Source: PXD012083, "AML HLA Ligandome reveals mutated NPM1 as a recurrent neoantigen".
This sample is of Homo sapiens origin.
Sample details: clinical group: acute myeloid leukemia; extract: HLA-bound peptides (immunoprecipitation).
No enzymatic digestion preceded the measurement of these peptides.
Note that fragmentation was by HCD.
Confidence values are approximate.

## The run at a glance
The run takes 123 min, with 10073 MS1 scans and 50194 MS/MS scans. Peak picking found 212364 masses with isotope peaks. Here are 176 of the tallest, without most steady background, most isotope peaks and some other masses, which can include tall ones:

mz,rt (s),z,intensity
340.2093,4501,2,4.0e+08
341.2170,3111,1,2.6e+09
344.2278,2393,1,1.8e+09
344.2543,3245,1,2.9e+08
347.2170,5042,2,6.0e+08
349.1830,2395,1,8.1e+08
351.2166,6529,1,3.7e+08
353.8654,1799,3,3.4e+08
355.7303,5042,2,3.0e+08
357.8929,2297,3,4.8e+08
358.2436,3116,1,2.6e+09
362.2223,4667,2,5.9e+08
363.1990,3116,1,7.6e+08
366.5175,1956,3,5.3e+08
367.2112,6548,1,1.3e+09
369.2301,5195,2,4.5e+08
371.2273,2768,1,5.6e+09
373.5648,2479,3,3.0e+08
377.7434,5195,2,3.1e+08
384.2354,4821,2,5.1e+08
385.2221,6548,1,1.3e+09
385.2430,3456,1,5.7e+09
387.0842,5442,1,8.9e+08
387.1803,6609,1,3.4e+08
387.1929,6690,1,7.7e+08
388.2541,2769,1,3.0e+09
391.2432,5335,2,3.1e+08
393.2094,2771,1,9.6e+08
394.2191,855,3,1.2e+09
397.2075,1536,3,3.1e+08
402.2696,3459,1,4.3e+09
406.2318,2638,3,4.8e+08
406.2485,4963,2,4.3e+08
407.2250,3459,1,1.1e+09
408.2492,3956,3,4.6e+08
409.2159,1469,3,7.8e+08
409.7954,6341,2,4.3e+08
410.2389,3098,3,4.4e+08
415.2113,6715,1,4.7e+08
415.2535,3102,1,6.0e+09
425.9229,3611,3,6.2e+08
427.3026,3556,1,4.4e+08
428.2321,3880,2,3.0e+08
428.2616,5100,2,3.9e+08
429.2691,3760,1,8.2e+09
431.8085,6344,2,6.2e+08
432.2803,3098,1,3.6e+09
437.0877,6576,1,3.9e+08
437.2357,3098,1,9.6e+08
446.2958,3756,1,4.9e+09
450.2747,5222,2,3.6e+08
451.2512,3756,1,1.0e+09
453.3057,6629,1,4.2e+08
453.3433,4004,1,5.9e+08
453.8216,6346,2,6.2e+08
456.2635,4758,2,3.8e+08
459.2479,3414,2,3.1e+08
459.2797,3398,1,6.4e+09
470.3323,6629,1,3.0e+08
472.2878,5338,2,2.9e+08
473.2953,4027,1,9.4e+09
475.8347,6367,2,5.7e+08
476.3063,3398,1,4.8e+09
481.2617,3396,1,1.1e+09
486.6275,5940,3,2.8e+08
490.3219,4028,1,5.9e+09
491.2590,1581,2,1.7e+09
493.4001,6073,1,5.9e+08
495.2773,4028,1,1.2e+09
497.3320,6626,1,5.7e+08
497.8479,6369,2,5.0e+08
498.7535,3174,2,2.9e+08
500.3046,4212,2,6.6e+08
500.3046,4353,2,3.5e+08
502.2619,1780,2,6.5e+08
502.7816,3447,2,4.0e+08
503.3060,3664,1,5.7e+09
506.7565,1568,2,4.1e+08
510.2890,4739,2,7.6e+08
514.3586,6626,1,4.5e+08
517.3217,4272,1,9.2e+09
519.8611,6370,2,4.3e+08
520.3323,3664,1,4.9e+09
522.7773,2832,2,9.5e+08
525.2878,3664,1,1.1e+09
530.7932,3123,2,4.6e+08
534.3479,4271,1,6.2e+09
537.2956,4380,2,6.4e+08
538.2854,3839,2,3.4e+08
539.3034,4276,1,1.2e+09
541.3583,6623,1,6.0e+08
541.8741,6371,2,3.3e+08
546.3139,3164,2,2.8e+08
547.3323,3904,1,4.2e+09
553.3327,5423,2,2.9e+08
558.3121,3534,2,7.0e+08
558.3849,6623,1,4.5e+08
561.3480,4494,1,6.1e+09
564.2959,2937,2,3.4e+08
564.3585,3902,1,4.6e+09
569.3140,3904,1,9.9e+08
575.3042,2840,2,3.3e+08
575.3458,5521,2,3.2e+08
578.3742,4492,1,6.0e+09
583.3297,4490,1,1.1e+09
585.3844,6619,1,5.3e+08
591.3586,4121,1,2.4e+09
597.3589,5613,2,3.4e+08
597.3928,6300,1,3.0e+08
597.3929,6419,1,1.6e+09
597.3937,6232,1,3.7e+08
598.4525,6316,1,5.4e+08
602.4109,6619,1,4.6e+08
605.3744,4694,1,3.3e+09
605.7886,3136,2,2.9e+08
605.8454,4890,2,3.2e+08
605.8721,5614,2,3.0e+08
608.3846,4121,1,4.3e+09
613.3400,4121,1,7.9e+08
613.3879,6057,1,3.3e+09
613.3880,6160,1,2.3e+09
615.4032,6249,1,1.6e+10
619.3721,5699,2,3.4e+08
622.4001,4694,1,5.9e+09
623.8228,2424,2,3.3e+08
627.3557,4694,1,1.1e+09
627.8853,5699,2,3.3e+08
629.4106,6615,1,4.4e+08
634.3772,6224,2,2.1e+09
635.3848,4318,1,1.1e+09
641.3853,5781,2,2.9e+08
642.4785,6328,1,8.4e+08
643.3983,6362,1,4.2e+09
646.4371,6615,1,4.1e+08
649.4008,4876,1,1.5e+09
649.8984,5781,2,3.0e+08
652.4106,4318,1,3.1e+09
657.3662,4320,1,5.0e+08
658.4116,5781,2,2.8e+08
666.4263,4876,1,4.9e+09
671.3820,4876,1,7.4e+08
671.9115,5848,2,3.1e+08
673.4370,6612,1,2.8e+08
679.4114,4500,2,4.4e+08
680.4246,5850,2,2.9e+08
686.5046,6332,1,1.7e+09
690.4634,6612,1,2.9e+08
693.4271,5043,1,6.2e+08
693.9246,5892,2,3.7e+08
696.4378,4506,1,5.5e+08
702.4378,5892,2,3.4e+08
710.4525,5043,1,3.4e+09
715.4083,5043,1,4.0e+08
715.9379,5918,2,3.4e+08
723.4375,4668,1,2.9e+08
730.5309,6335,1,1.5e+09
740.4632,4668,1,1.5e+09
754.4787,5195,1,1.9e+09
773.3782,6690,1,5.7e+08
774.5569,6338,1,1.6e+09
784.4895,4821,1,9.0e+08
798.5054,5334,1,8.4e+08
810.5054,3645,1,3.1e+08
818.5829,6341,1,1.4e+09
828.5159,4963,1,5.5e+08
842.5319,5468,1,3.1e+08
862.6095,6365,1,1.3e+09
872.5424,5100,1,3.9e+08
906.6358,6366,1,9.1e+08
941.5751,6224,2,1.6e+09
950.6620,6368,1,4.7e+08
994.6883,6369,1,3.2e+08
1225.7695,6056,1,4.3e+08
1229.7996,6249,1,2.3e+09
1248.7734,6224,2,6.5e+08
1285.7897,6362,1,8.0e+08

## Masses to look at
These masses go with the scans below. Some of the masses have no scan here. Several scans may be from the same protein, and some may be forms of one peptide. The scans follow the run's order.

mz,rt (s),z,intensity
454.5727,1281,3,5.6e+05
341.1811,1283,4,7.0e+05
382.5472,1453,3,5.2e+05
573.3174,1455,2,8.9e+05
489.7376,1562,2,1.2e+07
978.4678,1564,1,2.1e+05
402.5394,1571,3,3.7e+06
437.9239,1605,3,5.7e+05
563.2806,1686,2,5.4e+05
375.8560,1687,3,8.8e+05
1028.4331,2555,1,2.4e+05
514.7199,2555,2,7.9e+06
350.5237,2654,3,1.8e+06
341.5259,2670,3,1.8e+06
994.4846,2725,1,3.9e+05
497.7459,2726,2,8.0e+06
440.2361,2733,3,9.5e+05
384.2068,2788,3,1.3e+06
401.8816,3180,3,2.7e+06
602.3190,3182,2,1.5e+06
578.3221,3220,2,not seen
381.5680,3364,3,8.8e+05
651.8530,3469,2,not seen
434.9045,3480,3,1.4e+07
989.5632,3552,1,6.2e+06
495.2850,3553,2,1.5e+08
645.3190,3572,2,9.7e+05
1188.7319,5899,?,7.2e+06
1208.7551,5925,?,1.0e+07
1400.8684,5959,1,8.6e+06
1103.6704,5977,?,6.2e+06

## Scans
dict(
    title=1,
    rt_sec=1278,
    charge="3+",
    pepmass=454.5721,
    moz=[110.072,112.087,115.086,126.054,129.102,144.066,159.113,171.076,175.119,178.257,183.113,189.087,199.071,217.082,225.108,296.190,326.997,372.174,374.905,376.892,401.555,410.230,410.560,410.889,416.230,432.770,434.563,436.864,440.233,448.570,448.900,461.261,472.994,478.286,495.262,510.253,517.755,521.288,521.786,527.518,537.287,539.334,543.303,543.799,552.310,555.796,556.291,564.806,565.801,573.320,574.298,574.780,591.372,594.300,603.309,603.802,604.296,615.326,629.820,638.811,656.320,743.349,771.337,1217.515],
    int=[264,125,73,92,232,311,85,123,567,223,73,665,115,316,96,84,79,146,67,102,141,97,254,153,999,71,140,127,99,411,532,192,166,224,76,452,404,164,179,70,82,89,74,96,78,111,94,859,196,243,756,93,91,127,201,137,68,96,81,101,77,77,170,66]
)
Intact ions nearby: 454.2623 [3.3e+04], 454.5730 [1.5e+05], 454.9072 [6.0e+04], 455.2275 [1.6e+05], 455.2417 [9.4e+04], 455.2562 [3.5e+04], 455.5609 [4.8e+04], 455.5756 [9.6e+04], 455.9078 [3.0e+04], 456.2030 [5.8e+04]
Fragment ions: 175.119 [y1+ +R]; 478.286 [y3+ +FR]; 591.372 [y4+ +I]; 296.190 [y4++]; 573.320 [y9++]; 416.230 [y10+++ +T]; 217.082 [b2+ +DT]; 771.337 [b7+]; 594.300 [b10++ +IFR]; 461.261 [y3-NH3+]; 521.288 [y8-NH3++]; 564.806 [y9-NH3++]; 615.326 [y10-NH3++]; 199.071 [b2-H2O+]; 189.087 [a2+]; 448.570 [parent-H2O+++]; 448.900 [parent-NH3+++]; 110.072 [imm H]; 112.087 [imm R-NH3]; 521.786 [y8-NH3++ isotope]
Peptide: DTSSRSHIFRR
Conf.: probable
Alternatives: -

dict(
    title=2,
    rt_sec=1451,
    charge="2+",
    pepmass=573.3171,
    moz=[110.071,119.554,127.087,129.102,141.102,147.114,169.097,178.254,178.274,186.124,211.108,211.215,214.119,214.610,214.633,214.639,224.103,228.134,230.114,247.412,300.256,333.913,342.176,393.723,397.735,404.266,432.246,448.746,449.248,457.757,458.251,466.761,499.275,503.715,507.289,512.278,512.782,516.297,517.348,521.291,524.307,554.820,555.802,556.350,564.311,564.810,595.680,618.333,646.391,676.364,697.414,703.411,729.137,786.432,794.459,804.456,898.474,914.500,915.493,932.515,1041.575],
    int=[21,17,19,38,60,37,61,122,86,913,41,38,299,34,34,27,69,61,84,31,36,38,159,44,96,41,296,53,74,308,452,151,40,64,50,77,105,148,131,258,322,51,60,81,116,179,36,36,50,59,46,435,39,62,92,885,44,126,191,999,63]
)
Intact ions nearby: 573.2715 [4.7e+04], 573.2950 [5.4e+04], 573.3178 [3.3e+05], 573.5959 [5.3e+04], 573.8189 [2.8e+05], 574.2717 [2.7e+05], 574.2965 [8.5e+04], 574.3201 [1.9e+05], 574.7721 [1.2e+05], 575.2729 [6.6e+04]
Fragment ions: 147.114 [y1+ +K]; 404.266 [y3+ +RT]; 517.348 [y4+ +L]; 646.391 [y5+ +E]; 703.411 [y6+ +G]; 804.456 [y7+ +T]; 932.515 [y8+ +Q]; 466.761 [y8++]; 516.297 [y9++ +V]; 214.119 [b2+ +NV]; 342.176 [b3+ +Q]; 898.474 [b8+]; 129.102 [y1-H2O+]; 786.432 [y7-H2O+]; 393.723 [y7-H2O++]; 914.500 [y8-H2O+]; 915.493 [y8-NH3+]; 457.757 [y8-H2O++]; 458.251 [y8-NH3++]; 507.289 [y9-H2O++]; 186.124 [a2+]; 564.311 [parent-H2O++]; 564.810 [parent-NH3++]; 228.134 [internal VQ]; 230.114 [internal QT]
Peptide: NVQTGELRTK
Conf.: secure
Alternatives: -

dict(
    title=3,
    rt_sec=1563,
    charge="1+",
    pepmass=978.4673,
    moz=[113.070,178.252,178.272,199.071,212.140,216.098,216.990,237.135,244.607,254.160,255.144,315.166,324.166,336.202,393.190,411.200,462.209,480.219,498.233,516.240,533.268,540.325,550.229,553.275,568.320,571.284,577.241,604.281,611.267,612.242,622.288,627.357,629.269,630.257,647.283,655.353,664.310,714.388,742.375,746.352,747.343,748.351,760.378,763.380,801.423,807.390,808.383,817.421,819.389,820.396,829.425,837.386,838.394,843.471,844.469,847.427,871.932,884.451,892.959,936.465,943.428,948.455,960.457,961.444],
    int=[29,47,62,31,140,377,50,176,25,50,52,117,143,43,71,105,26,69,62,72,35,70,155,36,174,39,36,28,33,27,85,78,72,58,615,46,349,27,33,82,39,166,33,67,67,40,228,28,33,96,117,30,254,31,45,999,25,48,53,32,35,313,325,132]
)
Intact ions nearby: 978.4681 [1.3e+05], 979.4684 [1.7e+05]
Fragment ions: 664.310 [y6+]; 763.380 [y7+ +V]; 216.098 [b2+ +SQ]; 315.166 [b3+ +V]; 568.320 [b5+ +PR]; 655.353 [b6+ +S]; 742.375 [b7+ +S]; 829.425 [b8+ +S]; 550.229 [y5-NH3+]; 647.283 [y6-NH3+]; 746.352 [y7-NH3+]; 540.325 [a5+]; 627.357 [a6+]; 714.388 [a7+]; 801.423 [a8+]; 960.457 [parent-H2O+]; 961.444 [parent-NH3+]
Peptide: SQVPRSSSM
Conf.: secure
Alternatives: -

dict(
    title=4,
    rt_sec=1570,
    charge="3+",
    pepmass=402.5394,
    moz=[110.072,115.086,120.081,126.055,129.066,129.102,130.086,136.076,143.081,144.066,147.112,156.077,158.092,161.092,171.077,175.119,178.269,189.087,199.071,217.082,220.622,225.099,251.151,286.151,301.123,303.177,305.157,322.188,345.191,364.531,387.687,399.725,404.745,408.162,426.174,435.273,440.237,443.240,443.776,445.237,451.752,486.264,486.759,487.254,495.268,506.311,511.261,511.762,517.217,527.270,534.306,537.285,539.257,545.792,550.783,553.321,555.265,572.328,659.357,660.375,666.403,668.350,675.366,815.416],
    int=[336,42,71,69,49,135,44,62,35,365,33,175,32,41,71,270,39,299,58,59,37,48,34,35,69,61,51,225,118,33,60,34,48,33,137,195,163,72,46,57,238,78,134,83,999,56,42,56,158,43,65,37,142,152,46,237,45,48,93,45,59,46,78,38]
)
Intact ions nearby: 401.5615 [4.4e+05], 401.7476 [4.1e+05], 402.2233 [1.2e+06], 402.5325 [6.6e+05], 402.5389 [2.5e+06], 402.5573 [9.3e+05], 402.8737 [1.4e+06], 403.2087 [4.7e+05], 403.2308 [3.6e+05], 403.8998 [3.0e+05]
Relative to scan 1, the neutral mass is about 156.10 Da lighter. The peaks in common include scan 1's b2+ and y1+. Shifted by that mass, divided by the ion's charge: scan 1's y3+ to 322.188 (y2+ here), y4+ to 435.273 (y3+ here), y9++ to 495.268 (y8++ here).
Fragment ions: 175.119 [y1+ +R]; 322.188 [y2+ +F]; 435.273 [y3+ +I]; 572.328 [y4+ +H]; 659.357 [y5+ +S]; 451.752 [y7++ +SR]; 495.268 [y8++ +S]; 545.792 [y9++ +T]; 217.082 [b2+ +DT]; 158.092 [y1-NH3+]; 399.725 [y6-NH3++]; 443.240 [y7-NH3++]; 486.264 [y8-H2O++]; 486.759 [y8-NH3++]; 199.071 [b2-H2O+]; 189.087 [a2+]; 225.099 [internal SH]; 251.151 [internal HI]; 110.072 [imm H]; 120.081 [imm F]
Peptide: DTSSRSHIFR
Conf.: secure
Alternatives: -

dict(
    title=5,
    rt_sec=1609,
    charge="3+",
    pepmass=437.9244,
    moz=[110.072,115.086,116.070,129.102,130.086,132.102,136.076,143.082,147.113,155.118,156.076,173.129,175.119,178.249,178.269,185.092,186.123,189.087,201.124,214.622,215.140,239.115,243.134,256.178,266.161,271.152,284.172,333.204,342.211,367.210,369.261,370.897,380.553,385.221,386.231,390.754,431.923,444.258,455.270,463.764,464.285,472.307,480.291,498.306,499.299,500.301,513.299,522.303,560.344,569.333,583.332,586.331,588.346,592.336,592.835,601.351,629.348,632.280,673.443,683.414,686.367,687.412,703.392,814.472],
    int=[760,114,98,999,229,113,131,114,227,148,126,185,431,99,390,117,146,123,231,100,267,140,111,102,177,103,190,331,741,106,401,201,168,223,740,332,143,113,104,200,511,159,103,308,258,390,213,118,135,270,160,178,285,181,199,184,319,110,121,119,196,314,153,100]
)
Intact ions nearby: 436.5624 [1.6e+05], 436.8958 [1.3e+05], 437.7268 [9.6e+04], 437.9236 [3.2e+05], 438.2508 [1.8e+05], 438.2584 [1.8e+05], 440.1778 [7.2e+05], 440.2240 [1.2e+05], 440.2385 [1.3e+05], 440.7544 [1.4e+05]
Fragment ions: 147.113 [y1+ +K]; 284.172 [y2+ +H]; 385.221 [y3+ +T]; 498.306 [y4+ +L]; 683.414 [y6+ +GK]; 342.211 [y6++]; 256.178 [b2+ +RV]; 369.261 [b3+ +L]; 500.301 [b4+ +M]; 629.348 [b5+ +E]; 686.367 [b6+ +G]; 814.472 [b7+ +K]; 583.332 [b10++ +LTH]; 129.102 [y1-H2O+]; 130.086 [y1-NH3+]; 266.161 [y2-H2O+]; 367.210 [y3-H2O+]; 480.291 [y4-H2O+]; 333.204 [y6-H2O++]; 569.333 [y10-H2O++]; 455.270 [b8-H2O++]; 472.307 [a4+]; 601.351 [a5+]; 431.923 [parent-H2O+++]; 110.072 [imm H]
Peptide: RVLMEGKLTHK
Conf.: secure
Alternatives: -

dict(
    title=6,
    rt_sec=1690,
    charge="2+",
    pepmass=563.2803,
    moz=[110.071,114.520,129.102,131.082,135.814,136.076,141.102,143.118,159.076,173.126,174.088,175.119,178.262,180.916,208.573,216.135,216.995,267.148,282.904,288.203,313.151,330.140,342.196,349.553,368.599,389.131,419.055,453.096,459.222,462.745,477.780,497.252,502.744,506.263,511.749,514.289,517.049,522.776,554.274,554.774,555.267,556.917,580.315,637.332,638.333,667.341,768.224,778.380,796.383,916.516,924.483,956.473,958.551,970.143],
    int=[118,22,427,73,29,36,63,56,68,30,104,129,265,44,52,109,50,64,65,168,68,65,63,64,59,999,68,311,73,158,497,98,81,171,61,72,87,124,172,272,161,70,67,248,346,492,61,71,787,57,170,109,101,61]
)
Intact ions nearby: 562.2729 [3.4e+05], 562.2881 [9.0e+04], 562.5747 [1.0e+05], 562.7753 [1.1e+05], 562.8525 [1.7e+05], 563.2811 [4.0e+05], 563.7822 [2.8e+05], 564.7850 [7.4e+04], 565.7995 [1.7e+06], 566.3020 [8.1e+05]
Fragment ions: 175.119 [y1+ +R]; 288.203 [y2+ +L]; 580.315 [y4+ +YE]; 667.341 [y5+ +S]; 796.383 [y6+ +E]; 924.483 [y7+ +K]; 462.745 [y7++]; 506.263 [y8++ +S]; 459.222 [b4+]; 778.380 [y6-H2O+]; 497.252 [y8-H2O++]; 313.151 [b3-NH3+]; 174.088 [a2+]; 554.274 [parent-H2O++]; 554.774 [parent-NH3++]; 136.076 [imm Y]
Peptide: NSKESYELR
Conf.: secure
Alternatives: -

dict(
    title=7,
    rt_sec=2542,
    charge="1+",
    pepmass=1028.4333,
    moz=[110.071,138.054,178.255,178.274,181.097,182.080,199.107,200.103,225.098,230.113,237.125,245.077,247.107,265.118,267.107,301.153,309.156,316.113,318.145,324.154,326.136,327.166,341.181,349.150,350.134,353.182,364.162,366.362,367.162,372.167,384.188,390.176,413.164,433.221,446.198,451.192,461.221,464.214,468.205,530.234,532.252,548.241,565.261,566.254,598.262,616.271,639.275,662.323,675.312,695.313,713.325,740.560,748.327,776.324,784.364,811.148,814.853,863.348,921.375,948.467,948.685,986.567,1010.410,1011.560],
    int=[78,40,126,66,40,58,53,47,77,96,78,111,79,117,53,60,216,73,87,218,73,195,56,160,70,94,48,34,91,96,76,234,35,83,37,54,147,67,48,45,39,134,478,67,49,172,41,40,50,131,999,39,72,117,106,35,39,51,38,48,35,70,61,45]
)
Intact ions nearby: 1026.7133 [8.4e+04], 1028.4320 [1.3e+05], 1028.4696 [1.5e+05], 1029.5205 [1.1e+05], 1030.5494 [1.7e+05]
Fragment ions: 390.176 [y3+ +HSF]; 616.271 [y5+ +PE]; 713.325 [y6+ +P]; 784.364 [y7+ +A]; 245.077 [b2+ +DE]; 316.113 [b3+ +A]; 413.164 [b4+ +P]; 776.324 [b7+ +PEH]; 863.348 [b8+ +S]; 372.167 [y3-H2O+]; 598.262 [y5-H2O+]; 695.313 [y6-H2O+]; 748.327 [a7+]; 1010.410 [parent-H2O+]; 324.154 [internal PPE]; 364.162 [internal PEH]; 451.192 [internal PEHS]; 548.241 [internal PPEHS]; 110.071 [imm H]
Peptide: DEAPPEHSF
Conf.: secure
Alternatives: -

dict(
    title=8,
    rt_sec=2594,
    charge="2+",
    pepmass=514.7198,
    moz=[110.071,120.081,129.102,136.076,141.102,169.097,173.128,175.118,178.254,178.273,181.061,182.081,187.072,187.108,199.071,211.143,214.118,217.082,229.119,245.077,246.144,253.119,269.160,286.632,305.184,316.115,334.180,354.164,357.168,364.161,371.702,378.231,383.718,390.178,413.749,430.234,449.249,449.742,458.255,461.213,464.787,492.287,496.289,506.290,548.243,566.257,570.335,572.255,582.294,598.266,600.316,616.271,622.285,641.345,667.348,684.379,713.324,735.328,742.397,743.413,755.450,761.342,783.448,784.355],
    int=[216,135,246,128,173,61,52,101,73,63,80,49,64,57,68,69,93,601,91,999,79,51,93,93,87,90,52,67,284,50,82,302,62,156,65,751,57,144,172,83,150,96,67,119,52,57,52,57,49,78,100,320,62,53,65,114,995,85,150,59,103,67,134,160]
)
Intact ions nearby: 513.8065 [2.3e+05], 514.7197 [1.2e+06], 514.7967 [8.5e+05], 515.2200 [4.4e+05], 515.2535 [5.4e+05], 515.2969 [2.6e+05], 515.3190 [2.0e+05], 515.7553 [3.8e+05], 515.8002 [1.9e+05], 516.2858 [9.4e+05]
The same neutral mass as scan 7, at another charge. Shared peaks include scan 7's b2+, b3+, y3+, y5+, y6+ and y7+.
Fragment ions: 253.119 [y2+ +SF]; 390.178 [y3+ +H]; 616.271 [y5+ +PE]; 713.324 [y6+ +P]; 357.168 [y6++]; 784.355 [y7+ +A]; 245.077 [b2+ +DE]; 316.115 [b3+ +A]; 598.266 [y5-H2O+]; 217.082 [a2+]; 141.102 [internal AP-CO]; 169.097 [internal AP]; 364.161 [internal PEH]; 461.213 [internal PPEH]; 548.243 [internal PPEHS]; 110.071 [imm H]; 120.081 [imm F]
Peptide: DEAPPEHSF
Conf.: secure
Alternatives: -

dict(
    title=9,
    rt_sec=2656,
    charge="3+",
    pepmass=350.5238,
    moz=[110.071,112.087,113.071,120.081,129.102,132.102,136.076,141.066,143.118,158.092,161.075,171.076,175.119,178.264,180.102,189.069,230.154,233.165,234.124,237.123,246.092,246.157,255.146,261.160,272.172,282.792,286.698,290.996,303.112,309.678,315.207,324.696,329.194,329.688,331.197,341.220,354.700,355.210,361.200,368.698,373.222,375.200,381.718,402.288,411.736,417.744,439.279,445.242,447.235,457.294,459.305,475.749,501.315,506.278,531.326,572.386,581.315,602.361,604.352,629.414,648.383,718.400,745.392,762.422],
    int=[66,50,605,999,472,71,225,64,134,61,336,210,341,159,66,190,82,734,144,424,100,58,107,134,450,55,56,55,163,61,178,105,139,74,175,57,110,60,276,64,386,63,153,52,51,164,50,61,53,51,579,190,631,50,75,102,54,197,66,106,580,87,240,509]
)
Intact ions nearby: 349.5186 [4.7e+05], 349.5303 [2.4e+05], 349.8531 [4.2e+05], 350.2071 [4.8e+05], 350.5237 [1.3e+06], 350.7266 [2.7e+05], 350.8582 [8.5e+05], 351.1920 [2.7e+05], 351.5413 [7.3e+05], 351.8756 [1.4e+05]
Fragment ions: 175.119 [y1+ +R]; 272.172 [y2+ +P]; 373.222 [y3+ +T]; 501.315 [y4+ +K]; 648.383 [y5+ +F]; 324.696 [y5++]; 762.422 [y6+ +N]; 381.718 [y6++]; 447.235 [y7++ +M]; 475.749 [y8++ +G]; 158.092 [y1-NH3+]; 255.146 [y2-NH3+]; 355.210 [y3-H2O+]; 745.392 [y6-NH3+]; 129.102 [a2+]; 161.075 [internal GM-CO]; 189.069 [internal GM]; 246.092 [internal MN]; 303.112 [internal GMN]; 112.087 [imm R-NH3]; 120.081 [imm F]
Peptide: VGMNFKTPR
Conf.: secure
Alternatives: -

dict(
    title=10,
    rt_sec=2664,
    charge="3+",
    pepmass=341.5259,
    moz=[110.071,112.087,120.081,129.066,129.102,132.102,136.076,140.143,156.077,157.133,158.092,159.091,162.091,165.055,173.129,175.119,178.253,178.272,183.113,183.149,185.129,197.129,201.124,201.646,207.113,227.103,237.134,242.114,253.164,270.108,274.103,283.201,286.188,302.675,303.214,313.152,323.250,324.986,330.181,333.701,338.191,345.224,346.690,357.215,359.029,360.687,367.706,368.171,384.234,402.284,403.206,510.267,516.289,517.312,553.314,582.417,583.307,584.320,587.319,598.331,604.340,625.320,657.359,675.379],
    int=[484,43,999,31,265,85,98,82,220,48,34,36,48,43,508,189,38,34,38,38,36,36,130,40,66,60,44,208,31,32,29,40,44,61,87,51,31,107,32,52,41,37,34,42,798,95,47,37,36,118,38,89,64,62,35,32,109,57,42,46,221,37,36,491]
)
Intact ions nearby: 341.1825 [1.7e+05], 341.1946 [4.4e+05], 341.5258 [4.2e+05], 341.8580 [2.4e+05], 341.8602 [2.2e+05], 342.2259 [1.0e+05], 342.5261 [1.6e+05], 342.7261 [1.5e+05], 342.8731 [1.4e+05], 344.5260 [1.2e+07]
Fragment ions: 175.119 [y1+ +R]; 303.214 [y2+ +K]; 402.284 [y3+ +V]; 201.646 [y3++]; 517.312 [y4+ +D]; 604.340 [y5+ +S]; 302.675 [y5++]; 675.379 [y6+ +A]; 338.191 [y6++]; 158.092 [y1-NH3+]; 286.188 [y2-NH3+]; 587.319 [y5-NH3+]; 657.359 [y6-H2O+]; 330.181 [b3-H2O+]; 207.113 [a2+]; 274.103 [internal ASD]; 112.087 [imm R-NH3]; 120.081 [imm F]
Peptide: FSIASDVKR
Conf.: secure
Alternatives: -

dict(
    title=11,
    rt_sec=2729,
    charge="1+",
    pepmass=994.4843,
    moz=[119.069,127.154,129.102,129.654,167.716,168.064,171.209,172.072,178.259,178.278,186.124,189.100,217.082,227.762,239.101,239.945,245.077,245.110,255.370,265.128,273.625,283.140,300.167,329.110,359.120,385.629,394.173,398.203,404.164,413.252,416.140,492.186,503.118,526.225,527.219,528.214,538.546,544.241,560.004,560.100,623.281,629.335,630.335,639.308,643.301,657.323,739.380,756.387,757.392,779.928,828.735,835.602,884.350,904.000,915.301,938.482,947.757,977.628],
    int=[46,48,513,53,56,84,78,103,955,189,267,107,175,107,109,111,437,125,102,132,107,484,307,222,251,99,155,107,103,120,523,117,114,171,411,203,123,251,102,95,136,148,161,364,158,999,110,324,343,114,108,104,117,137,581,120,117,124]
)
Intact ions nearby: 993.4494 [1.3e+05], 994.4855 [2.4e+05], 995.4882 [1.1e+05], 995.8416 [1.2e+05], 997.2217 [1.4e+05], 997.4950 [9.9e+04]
Fragment ions: 239.101 [y2+ +GY]; 245.077 [b2+ +DE]; 359.120 [b3+ +N]; 416.140 [b4+ +G]; 544.241 [b5+ +K]; 657.323 [b6+ +I]; 756.387 [b7+ +V]; 526.225 [b5-H2O+]; 527.219 [b5-NH3+]; 639.308 [b6-H2O+]; 217.082 [a2+]; 300.167 [internal NGK]; 413.252 [internal NGKI]
Peptide: DENGKIVGY
Conf.: secure
Alternatives: -

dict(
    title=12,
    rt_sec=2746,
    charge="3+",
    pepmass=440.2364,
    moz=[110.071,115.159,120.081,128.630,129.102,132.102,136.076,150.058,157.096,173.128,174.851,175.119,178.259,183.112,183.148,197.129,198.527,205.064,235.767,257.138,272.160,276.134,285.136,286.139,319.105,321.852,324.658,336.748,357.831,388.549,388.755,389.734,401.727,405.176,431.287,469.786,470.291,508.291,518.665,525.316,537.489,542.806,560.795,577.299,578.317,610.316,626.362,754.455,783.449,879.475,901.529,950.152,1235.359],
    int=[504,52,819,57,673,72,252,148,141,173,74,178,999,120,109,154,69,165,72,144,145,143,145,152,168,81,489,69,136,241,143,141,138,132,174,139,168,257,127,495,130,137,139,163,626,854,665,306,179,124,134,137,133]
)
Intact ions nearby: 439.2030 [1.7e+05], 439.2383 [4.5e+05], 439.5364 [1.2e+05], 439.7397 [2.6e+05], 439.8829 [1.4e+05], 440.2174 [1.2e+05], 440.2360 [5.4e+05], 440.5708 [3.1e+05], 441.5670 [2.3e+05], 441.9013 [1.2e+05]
Fragment ions: 272.160 [y3+ +GPV]; 525.316 [y5+ +PR]; 626.362 [y6+ +T]; 754.455 [y7+ +K]; 901.529 [y8+ +F]; 508.291 [y9++ +N]; 610.316 [y11++ +GM(ox)]; 157.096 [b2+ +VG]; 197.129 [y2-H2O+]; 578.317 [y11-CH4SO++]; 129.102 [a2+]; 276.134 [a3+]; 319.105 [internal GM(ox)N]; 120.081 [imm F]
Peptide: VGM(ox)NFKTPRGPV
Conf.: secure
Alternatives: -

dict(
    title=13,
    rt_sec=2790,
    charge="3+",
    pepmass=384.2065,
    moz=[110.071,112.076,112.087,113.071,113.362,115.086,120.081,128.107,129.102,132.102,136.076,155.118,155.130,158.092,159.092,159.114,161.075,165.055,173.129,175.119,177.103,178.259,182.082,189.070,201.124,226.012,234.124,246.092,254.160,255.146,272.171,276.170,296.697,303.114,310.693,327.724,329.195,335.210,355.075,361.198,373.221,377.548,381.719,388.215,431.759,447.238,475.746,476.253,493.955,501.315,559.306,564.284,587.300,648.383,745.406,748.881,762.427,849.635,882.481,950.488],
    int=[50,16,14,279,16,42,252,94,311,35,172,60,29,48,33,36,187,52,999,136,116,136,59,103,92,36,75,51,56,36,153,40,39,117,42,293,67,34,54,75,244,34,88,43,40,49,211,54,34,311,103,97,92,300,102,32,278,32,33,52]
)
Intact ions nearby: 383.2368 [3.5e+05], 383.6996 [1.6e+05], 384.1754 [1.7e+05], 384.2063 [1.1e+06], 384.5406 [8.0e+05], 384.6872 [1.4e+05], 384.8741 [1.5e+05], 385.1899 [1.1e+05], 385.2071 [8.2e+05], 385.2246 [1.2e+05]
Compared with scan 9, this peptide measures about 101.05 Da heavier. Recurring here: that scan's y2+, y3+, y4+, y5+, y6+, y6++, y7++ and y8++.
Fragment ions: 175.119 [y1+ +R]; 272.171 [y2+ +P]; 373.221 [y3+ +T]; 501.315 [y4+ +K]; 648.383 [y5+ +F]; 762.427 [y6+ +N]; 381.719 [y6++]; 447.238 [y7++ +M]; 950.488 [y8+ +G]; 475.746 [y8++]; 201.124 [b2+ +TV]; 158.092 [y1-NH3+]; 254.160 [y2-H2O+]; 255.146 [y2-NH3+]; 745.406 [y6-NH3+]; 173.129 [a2+]; 161.075 [internal GM-CO]; 189.070 [internal GM]; 246.092 [internal MN]; 276.170 [internal FK]; 303.114 [internal GMN]; 112.087 [imm R-NH3]; 120.081 [imm F]
Peptide: TVGMNFKTPR
Conf.: secure
Alternatives: -

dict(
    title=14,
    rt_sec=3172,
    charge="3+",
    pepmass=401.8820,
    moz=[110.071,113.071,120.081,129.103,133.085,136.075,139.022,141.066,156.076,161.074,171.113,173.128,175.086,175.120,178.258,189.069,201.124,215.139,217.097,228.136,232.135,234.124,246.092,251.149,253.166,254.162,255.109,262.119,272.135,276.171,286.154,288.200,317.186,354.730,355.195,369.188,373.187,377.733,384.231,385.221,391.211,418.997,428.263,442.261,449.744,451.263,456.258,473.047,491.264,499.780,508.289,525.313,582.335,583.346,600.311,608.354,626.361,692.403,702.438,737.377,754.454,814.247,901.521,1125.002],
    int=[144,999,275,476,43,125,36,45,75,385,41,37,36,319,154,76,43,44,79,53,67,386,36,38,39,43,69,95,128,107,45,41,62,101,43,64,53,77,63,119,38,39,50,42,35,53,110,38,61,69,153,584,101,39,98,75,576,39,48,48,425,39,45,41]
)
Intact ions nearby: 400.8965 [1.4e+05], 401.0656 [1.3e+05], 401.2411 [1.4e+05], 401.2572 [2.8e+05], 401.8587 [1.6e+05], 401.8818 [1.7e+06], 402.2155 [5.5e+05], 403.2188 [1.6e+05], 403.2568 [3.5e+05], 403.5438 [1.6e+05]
Compared with scan 12, the neutral mass is about 115.06 Da lighter. The peaks in common include scan 12's y5+, y6+, y7+, y8+ and y9++.
Fragment ions: 215.139 [y2+ +PV]; 428.263 [y4+ +RG]; 525.313 [y5+ +P]; 626.361 [y6+ +T]; 754.454 [y7+ +K]; 377.733 [y7++]; 901.521 [y8+ +F]; 451.263 [y8++]; 508.289 [y9++ +N]; 189.069 [b2+ +GM]; 608.354 [y6-H2O+]; 442.261 [y8-H2O++]; 499.780 [y9-NH3++]; 161.074 [a2+]; 491.264 [internal NFKT]; 120.081 [imm F]
Peptide: GMNFKTPRGPV
Conf.: secure
Alternatives: -

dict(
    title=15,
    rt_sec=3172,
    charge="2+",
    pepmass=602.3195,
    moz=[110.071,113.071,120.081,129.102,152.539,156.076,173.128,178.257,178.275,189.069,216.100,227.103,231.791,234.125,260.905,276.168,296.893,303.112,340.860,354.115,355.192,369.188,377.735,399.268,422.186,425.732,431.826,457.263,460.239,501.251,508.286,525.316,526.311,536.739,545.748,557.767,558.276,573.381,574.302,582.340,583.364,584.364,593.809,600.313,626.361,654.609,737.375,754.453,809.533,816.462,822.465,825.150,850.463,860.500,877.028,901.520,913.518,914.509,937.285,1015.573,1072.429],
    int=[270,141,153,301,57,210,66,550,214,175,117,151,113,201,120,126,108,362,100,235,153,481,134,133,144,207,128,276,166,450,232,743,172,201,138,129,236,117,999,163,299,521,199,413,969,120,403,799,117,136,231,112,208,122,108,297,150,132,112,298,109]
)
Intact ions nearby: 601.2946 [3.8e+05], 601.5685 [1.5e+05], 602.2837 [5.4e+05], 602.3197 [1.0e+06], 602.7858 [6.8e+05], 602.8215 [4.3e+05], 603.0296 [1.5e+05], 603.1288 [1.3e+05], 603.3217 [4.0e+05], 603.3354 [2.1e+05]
The same neutral mass as scan 14, at another charge and at about the same time. Recurring here: scan 14's b2+, y5+, y6+, y7+, y7++, y8+ and y9++.
Fragment ions: 525.316 [y5+]; 626.361 [y6+ +T]; 754.453 [y7+ +K]; 377.735 [y7++]; 901.520 [y8+ +F]; 1015.573 [y9+ +N]; 508.286 [y9++]; 189.069 [b2+ +GM]; 303.112 [b3+ +N]; 593.809 [parent-NH3++]; 120.081 [imm F]
Peptide: GMNFKTPRGPV
Conf.: secure
Alternatives: -

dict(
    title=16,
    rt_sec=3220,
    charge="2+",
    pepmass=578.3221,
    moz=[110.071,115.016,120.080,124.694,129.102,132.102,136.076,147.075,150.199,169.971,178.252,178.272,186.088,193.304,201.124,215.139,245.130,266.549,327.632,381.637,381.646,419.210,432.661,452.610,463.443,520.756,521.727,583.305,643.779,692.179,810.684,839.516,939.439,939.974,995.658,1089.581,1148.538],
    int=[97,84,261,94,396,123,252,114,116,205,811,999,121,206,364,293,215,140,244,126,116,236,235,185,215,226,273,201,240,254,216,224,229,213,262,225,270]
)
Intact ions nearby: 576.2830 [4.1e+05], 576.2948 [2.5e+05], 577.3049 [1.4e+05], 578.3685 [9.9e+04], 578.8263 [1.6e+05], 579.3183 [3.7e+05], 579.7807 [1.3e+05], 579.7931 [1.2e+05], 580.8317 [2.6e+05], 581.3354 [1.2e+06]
Fragment ions: none made
Peptide: no reliable match

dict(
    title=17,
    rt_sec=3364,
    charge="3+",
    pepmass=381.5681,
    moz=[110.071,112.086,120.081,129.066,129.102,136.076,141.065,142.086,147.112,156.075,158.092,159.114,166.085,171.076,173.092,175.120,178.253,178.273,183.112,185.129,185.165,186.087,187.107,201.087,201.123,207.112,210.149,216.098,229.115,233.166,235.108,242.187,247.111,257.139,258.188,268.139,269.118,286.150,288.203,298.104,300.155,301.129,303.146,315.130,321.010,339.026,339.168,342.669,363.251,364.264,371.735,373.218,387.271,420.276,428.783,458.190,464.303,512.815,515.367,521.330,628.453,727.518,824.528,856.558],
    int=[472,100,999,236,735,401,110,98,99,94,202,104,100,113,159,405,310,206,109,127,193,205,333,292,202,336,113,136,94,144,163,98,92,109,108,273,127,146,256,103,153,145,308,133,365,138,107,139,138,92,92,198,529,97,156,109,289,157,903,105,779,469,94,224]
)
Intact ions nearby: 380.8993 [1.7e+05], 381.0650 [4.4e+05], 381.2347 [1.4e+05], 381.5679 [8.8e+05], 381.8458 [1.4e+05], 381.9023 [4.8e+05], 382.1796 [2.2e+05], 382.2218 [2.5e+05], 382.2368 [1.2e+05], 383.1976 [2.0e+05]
Fragment ions: 175.120 [y1+ +R]; 288.203 [y2+ +I]; 387.271 [y3+ +V]; 515.367 [y4+ +K]; 258.188 [y4++]; 628.453 [y5+ +L]; 727.518 [y6+ +V]; 364.264 [y6++]; 856.558 [y7+ +E]; 428.783 [y7++]; 464.303 [y8++ +A]; 216.098 [b2+ +SQ]; 158.092 [y1-NH3+]; 420.276 [y7-NH3++]; 300.155 [internal AEV]; 112.086 [imm R-NH3]
Peptide: SQAEVLKVIR
Conf.: secure
Alternatives: -

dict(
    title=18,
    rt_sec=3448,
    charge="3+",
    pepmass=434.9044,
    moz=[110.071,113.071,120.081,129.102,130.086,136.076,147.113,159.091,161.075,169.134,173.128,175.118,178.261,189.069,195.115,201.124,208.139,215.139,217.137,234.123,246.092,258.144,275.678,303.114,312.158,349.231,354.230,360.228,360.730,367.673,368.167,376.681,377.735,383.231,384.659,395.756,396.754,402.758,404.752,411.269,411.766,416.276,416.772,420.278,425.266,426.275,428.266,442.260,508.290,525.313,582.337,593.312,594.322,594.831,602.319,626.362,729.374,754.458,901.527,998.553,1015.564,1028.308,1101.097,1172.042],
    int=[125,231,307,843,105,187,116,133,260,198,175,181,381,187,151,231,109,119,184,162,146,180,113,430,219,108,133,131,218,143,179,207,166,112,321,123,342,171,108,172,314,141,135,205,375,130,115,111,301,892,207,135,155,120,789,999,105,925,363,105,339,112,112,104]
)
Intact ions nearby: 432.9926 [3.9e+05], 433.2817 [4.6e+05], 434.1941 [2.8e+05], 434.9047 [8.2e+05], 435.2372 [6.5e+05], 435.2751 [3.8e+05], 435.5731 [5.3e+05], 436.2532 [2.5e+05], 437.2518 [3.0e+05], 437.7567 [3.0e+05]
Against scan 12, this peptide measures about 16.00 Da lighter. Shared peaks include that scan's y5+, y6+, y7+, y8+ and y9++. Moved by the same mass, divided by the ion's charge: scan 12's y11++ to 602.319.
Fragment ions: 215.139 [y2+ +PV]; 428.266 [y4+ +RG]; 525.313 [y5+ +P]; 626.362 [y6+ +T]; 754.458 [y7+ +K]; 377.735 [y7++]; 901.527 [y8+ +F]; 1015.564 [y9+ +N]; 508.290 [y9++]; 602.319 [y11++ +GM]; 593.312 [b11++]; 442.260 [y8-H2O++]; 998.553 [y9-NH3+]; 129.102 [a2+]; 161.075 [internal GM-CO]; 189.069 [internal GM]; 246.092 [internal MN]; 303.114 [internal GMN]; 120.081 [imm F]
Peptide: VGMNFKTPRGPV
Conf.: secure
Alternatives: -

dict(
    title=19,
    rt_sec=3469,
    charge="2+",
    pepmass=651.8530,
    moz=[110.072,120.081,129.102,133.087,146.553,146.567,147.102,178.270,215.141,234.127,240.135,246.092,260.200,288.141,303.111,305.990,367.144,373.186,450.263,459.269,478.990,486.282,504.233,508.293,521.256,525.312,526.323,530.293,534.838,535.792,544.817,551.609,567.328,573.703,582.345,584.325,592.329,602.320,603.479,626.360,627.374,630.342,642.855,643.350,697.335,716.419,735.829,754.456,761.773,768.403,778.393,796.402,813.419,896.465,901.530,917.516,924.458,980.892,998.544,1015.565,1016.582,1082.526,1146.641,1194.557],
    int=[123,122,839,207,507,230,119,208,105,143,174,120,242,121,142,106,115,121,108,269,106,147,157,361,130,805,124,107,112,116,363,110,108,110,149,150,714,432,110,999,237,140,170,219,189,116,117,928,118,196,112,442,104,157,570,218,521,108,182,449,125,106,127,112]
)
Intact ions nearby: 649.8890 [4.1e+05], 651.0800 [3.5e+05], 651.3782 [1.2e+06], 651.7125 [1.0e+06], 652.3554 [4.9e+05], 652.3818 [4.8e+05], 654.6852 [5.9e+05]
Same neutral mass as scan 18, in a different charge state and at about the same time. Recurring here: that scan's y2+, y5+, y6+, y7+, y8+, y9+, y9++ and y11++.
Fragment ions: 215.141 [y2+ +PV]; 525.312 [y5+ +PRG]; 626.360 [y6+ +T]; 754.456 [y7+ +K]; 901.530 [y8+ +F]; 1015.565 [y9+ +N]; 508.293 [y9++]; 602.320 [y11++ +GM]; 288.141 [b3+ +VGM]; 778.393 [b7+]; 998.544 [y9-NH3+]; 535.792 [b10-H2O++]; 129.102 [a2+]; 642.855 [parent-H2O++]; 643.350 [parent-NH3++]; 246.092 [internal MN]; 303.111 [internal GMN]; 521.256 [internal MNFK]; 120.081 [imm F]
Peptide: VGMNFKTPRGPV
Conf.: secure
Alternatives: -

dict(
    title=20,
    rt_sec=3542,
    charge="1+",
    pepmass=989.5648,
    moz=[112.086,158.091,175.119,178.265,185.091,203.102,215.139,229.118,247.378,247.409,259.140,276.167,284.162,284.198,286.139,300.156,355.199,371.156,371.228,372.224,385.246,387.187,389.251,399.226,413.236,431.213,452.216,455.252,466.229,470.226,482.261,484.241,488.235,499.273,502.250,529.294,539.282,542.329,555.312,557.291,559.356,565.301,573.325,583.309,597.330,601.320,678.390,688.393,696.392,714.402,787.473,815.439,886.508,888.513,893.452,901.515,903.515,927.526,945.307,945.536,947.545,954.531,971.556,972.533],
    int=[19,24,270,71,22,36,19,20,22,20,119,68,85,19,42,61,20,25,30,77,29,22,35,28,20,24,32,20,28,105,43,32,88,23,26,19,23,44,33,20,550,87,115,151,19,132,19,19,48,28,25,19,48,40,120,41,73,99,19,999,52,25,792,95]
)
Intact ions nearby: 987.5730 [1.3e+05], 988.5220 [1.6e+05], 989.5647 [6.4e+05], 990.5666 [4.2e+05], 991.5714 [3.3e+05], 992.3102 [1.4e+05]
Fragment ions: 175.119 [y1+ +R]; 276.167 [y2+ +T]; 389.251 [y3+ +I]; 559.356 [y5+ +GL]; 688.393 [y6+ +E]; 787.473 [y7+ +V]; 888.513 [y8+ +T]; 203.102 [b2+ +TT]; 431.213 [b4+ +VE]; 488.235 [b5+ +G]; 601.320 [b6+ +L]; 714.402 [b7+ +I]; 542.329 [y5-NH3+]; 470.226 [b5-H2O+]; 583.309 [b6-H2O+]; 696.392 [b7-H2O+]; 573.325 [a6+]; 971.556 [parent-H2O+]; 972.533 [parent-NH3+]; 215.139 [internal IT]; 229.118 [internal VE]; 284.198 [internal GLI]; 286.139 [internal VEG]; 300.156 [internal EGL]; 385.246 [internal GLIT]; 387.187 [internal TVEG]; 399.226 [internal VEGL]; 413.236 [internal EGLI]; 112.086 [imm R-NH3]
Peptide: TTVEGLITR
Conf.: secure
Alternatives: -

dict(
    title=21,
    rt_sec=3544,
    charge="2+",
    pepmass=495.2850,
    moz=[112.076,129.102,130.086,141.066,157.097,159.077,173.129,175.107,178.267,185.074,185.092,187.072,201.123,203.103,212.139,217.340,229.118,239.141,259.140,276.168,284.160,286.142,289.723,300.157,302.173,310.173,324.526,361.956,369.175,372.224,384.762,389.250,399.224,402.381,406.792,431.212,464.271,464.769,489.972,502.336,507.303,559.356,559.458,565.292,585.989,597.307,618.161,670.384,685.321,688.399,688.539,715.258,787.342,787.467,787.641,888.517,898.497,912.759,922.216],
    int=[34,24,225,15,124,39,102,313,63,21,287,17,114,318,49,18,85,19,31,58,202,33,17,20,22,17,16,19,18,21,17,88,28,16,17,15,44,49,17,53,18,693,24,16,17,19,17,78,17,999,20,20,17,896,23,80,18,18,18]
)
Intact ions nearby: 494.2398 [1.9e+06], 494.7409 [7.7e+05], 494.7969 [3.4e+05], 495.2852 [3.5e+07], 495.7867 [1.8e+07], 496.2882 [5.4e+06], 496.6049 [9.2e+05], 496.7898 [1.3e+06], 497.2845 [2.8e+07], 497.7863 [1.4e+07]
Same neutral mass as scan 20, at another charge and at about the same time. Shared peaks include scan 20's b2+, b4+, y2+, y3+, y5+, y6+, y7+ and y8+.
Fragment ions: 276.168 [y2+ +TR]; 389.250 [y3+ +I]; 502.336 [y4+ +L]; 559.356 [y5+ +G]; 688.399 [y6+ +E]; 787.467 [y7+ +V]; 888.517 [y8+ +T]; 203.103 [b2+ +TT]; 302.173 [b3+ +V]; 431.212 [b4+ +E]; 259.140 [y2-NH3+]; 372.224 [y3-NH3+]; 670.384 [y6-H2O+]; 185.092 [b2-H2O+]; 284.160 [b3-H2O+]; 175.107 [a2+]; 159.077 [internal EG-CO]; 173.129 [internal TV-CO]; 187.072 [internal EG]; 201.123 [internal TV]; 229.118 [internal VE]; 286.142 [internal VEG]; 300.157 [internal EGL]; 399.224 [internal VEGL]
Peptide: TTVEGLITR
Conf.: secure
Alternatives: -

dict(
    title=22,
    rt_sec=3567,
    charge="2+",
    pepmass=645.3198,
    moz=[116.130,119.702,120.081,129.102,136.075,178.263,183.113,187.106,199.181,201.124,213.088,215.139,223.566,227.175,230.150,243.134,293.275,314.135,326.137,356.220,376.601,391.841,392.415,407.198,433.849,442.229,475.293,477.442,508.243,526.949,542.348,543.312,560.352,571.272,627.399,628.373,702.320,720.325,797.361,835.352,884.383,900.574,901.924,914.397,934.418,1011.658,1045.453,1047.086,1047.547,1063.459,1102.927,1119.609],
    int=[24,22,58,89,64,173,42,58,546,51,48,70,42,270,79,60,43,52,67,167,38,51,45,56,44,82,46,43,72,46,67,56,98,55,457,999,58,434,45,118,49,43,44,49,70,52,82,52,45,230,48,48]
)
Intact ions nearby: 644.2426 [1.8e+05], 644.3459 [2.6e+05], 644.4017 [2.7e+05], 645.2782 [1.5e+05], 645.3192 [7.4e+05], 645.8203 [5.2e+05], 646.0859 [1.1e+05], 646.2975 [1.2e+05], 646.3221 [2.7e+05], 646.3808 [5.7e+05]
Fragment ions: 407.198 [y3+ +KEM]; 508.243 [y4+ +T]; 720.325 [y6+ +PD]; 835.352 [y7+ +D]; 934.418 [y8+ +V]; 1063.459 [y9+ +E]; 227.175 [b2+ +II]; 356.220 [b3+ +E]; 702.320 [y6-H2O+]; 1045.453 [y9-H2O+]; 199.181 [a2+]; 314.135 [internal PDT]; 442.229 [internal PDTK]; 571.272 [internal PDTKE]
Peptide: IIEVDPDTKEM
Conf.: secure
Alternatives: -

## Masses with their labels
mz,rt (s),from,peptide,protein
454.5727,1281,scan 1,DTSSRSHIFRR,MARCHF7
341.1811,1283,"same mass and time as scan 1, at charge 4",DTSSRSHIFRR,MARCHF7
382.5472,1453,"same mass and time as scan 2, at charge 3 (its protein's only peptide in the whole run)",NVQTGELRTK,WDR26 (rests on one peptide)
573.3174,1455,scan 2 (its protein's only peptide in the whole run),NVQTGELRTK,WDR26 (rests on one peptide)
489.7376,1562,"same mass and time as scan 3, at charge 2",SQVPRSSSM,MARCHF7
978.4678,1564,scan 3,SQVPRSSSM,MARCHF7
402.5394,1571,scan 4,DTSSRSHIFR,MARCHF7
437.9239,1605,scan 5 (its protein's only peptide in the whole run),RVLMEGKLTHK,NUDCD3 (rests on one peptide)
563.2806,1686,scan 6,NSKESYELR,RPL22
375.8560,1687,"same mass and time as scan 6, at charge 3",NSKESYELR,RPL22
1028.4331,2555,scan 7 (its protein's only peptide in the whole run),DEAPPEHSF,SSH2 (rests on one peptide)
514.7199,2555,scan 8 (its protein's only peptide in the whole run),DEAPPEHSF,SSH2 (rests on one peptide)
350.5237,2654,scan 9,VGMNFKTPR,RPS17
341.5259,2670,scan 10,FSIASDVKR,CERS2
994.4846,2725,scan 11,DENGKIVGY,NAA10
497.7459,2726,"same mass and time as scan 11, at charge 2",DENGKIVGY,NAA10
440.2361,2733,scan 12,VGM(ox)NFKTPRGPV,RPS17
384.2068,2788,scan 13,TVGMNFKTPR,RPS17
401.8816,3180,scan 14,GMNFKTPRGPV,RPS17
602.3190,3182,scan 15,GMNFKTPRGPV,RPS17
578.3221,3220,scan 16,unknown,-
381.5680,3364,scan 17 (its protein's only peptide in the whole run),SQAEVLKVIR,PPP1R1B (rests on one peptide)
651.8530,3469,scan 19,VGMNFKTPRGPV,RPS17
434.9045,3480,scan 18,VGMNFKTPRGPV,RPS17
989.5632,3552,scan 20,TTVEGLITR,ZPR1
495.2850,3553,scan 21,TTVEGLITR,ZPR1
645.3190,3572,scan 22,IIEVDPDTKEM,RPS17
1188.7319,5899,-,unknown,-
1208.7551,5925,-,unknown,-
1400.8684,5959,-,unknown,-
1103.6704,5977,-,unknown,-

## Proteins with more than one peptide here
- Scans 1, 3 and 4: 3 peptides of E3 ubiquitin-protein ligase MARCHF7 (MARCHF7, Q9H992). These scans cover residues 122-130 and 416-426 of its 704 residues.
- Scans 9, 12, 13, 14, 15, 18, 19 and 22: 5 peptides of Small ribosomal subunit protein eS17 (RPS17, P08708). These scans cover residues 95-105 and 123-135 of its 135 residues.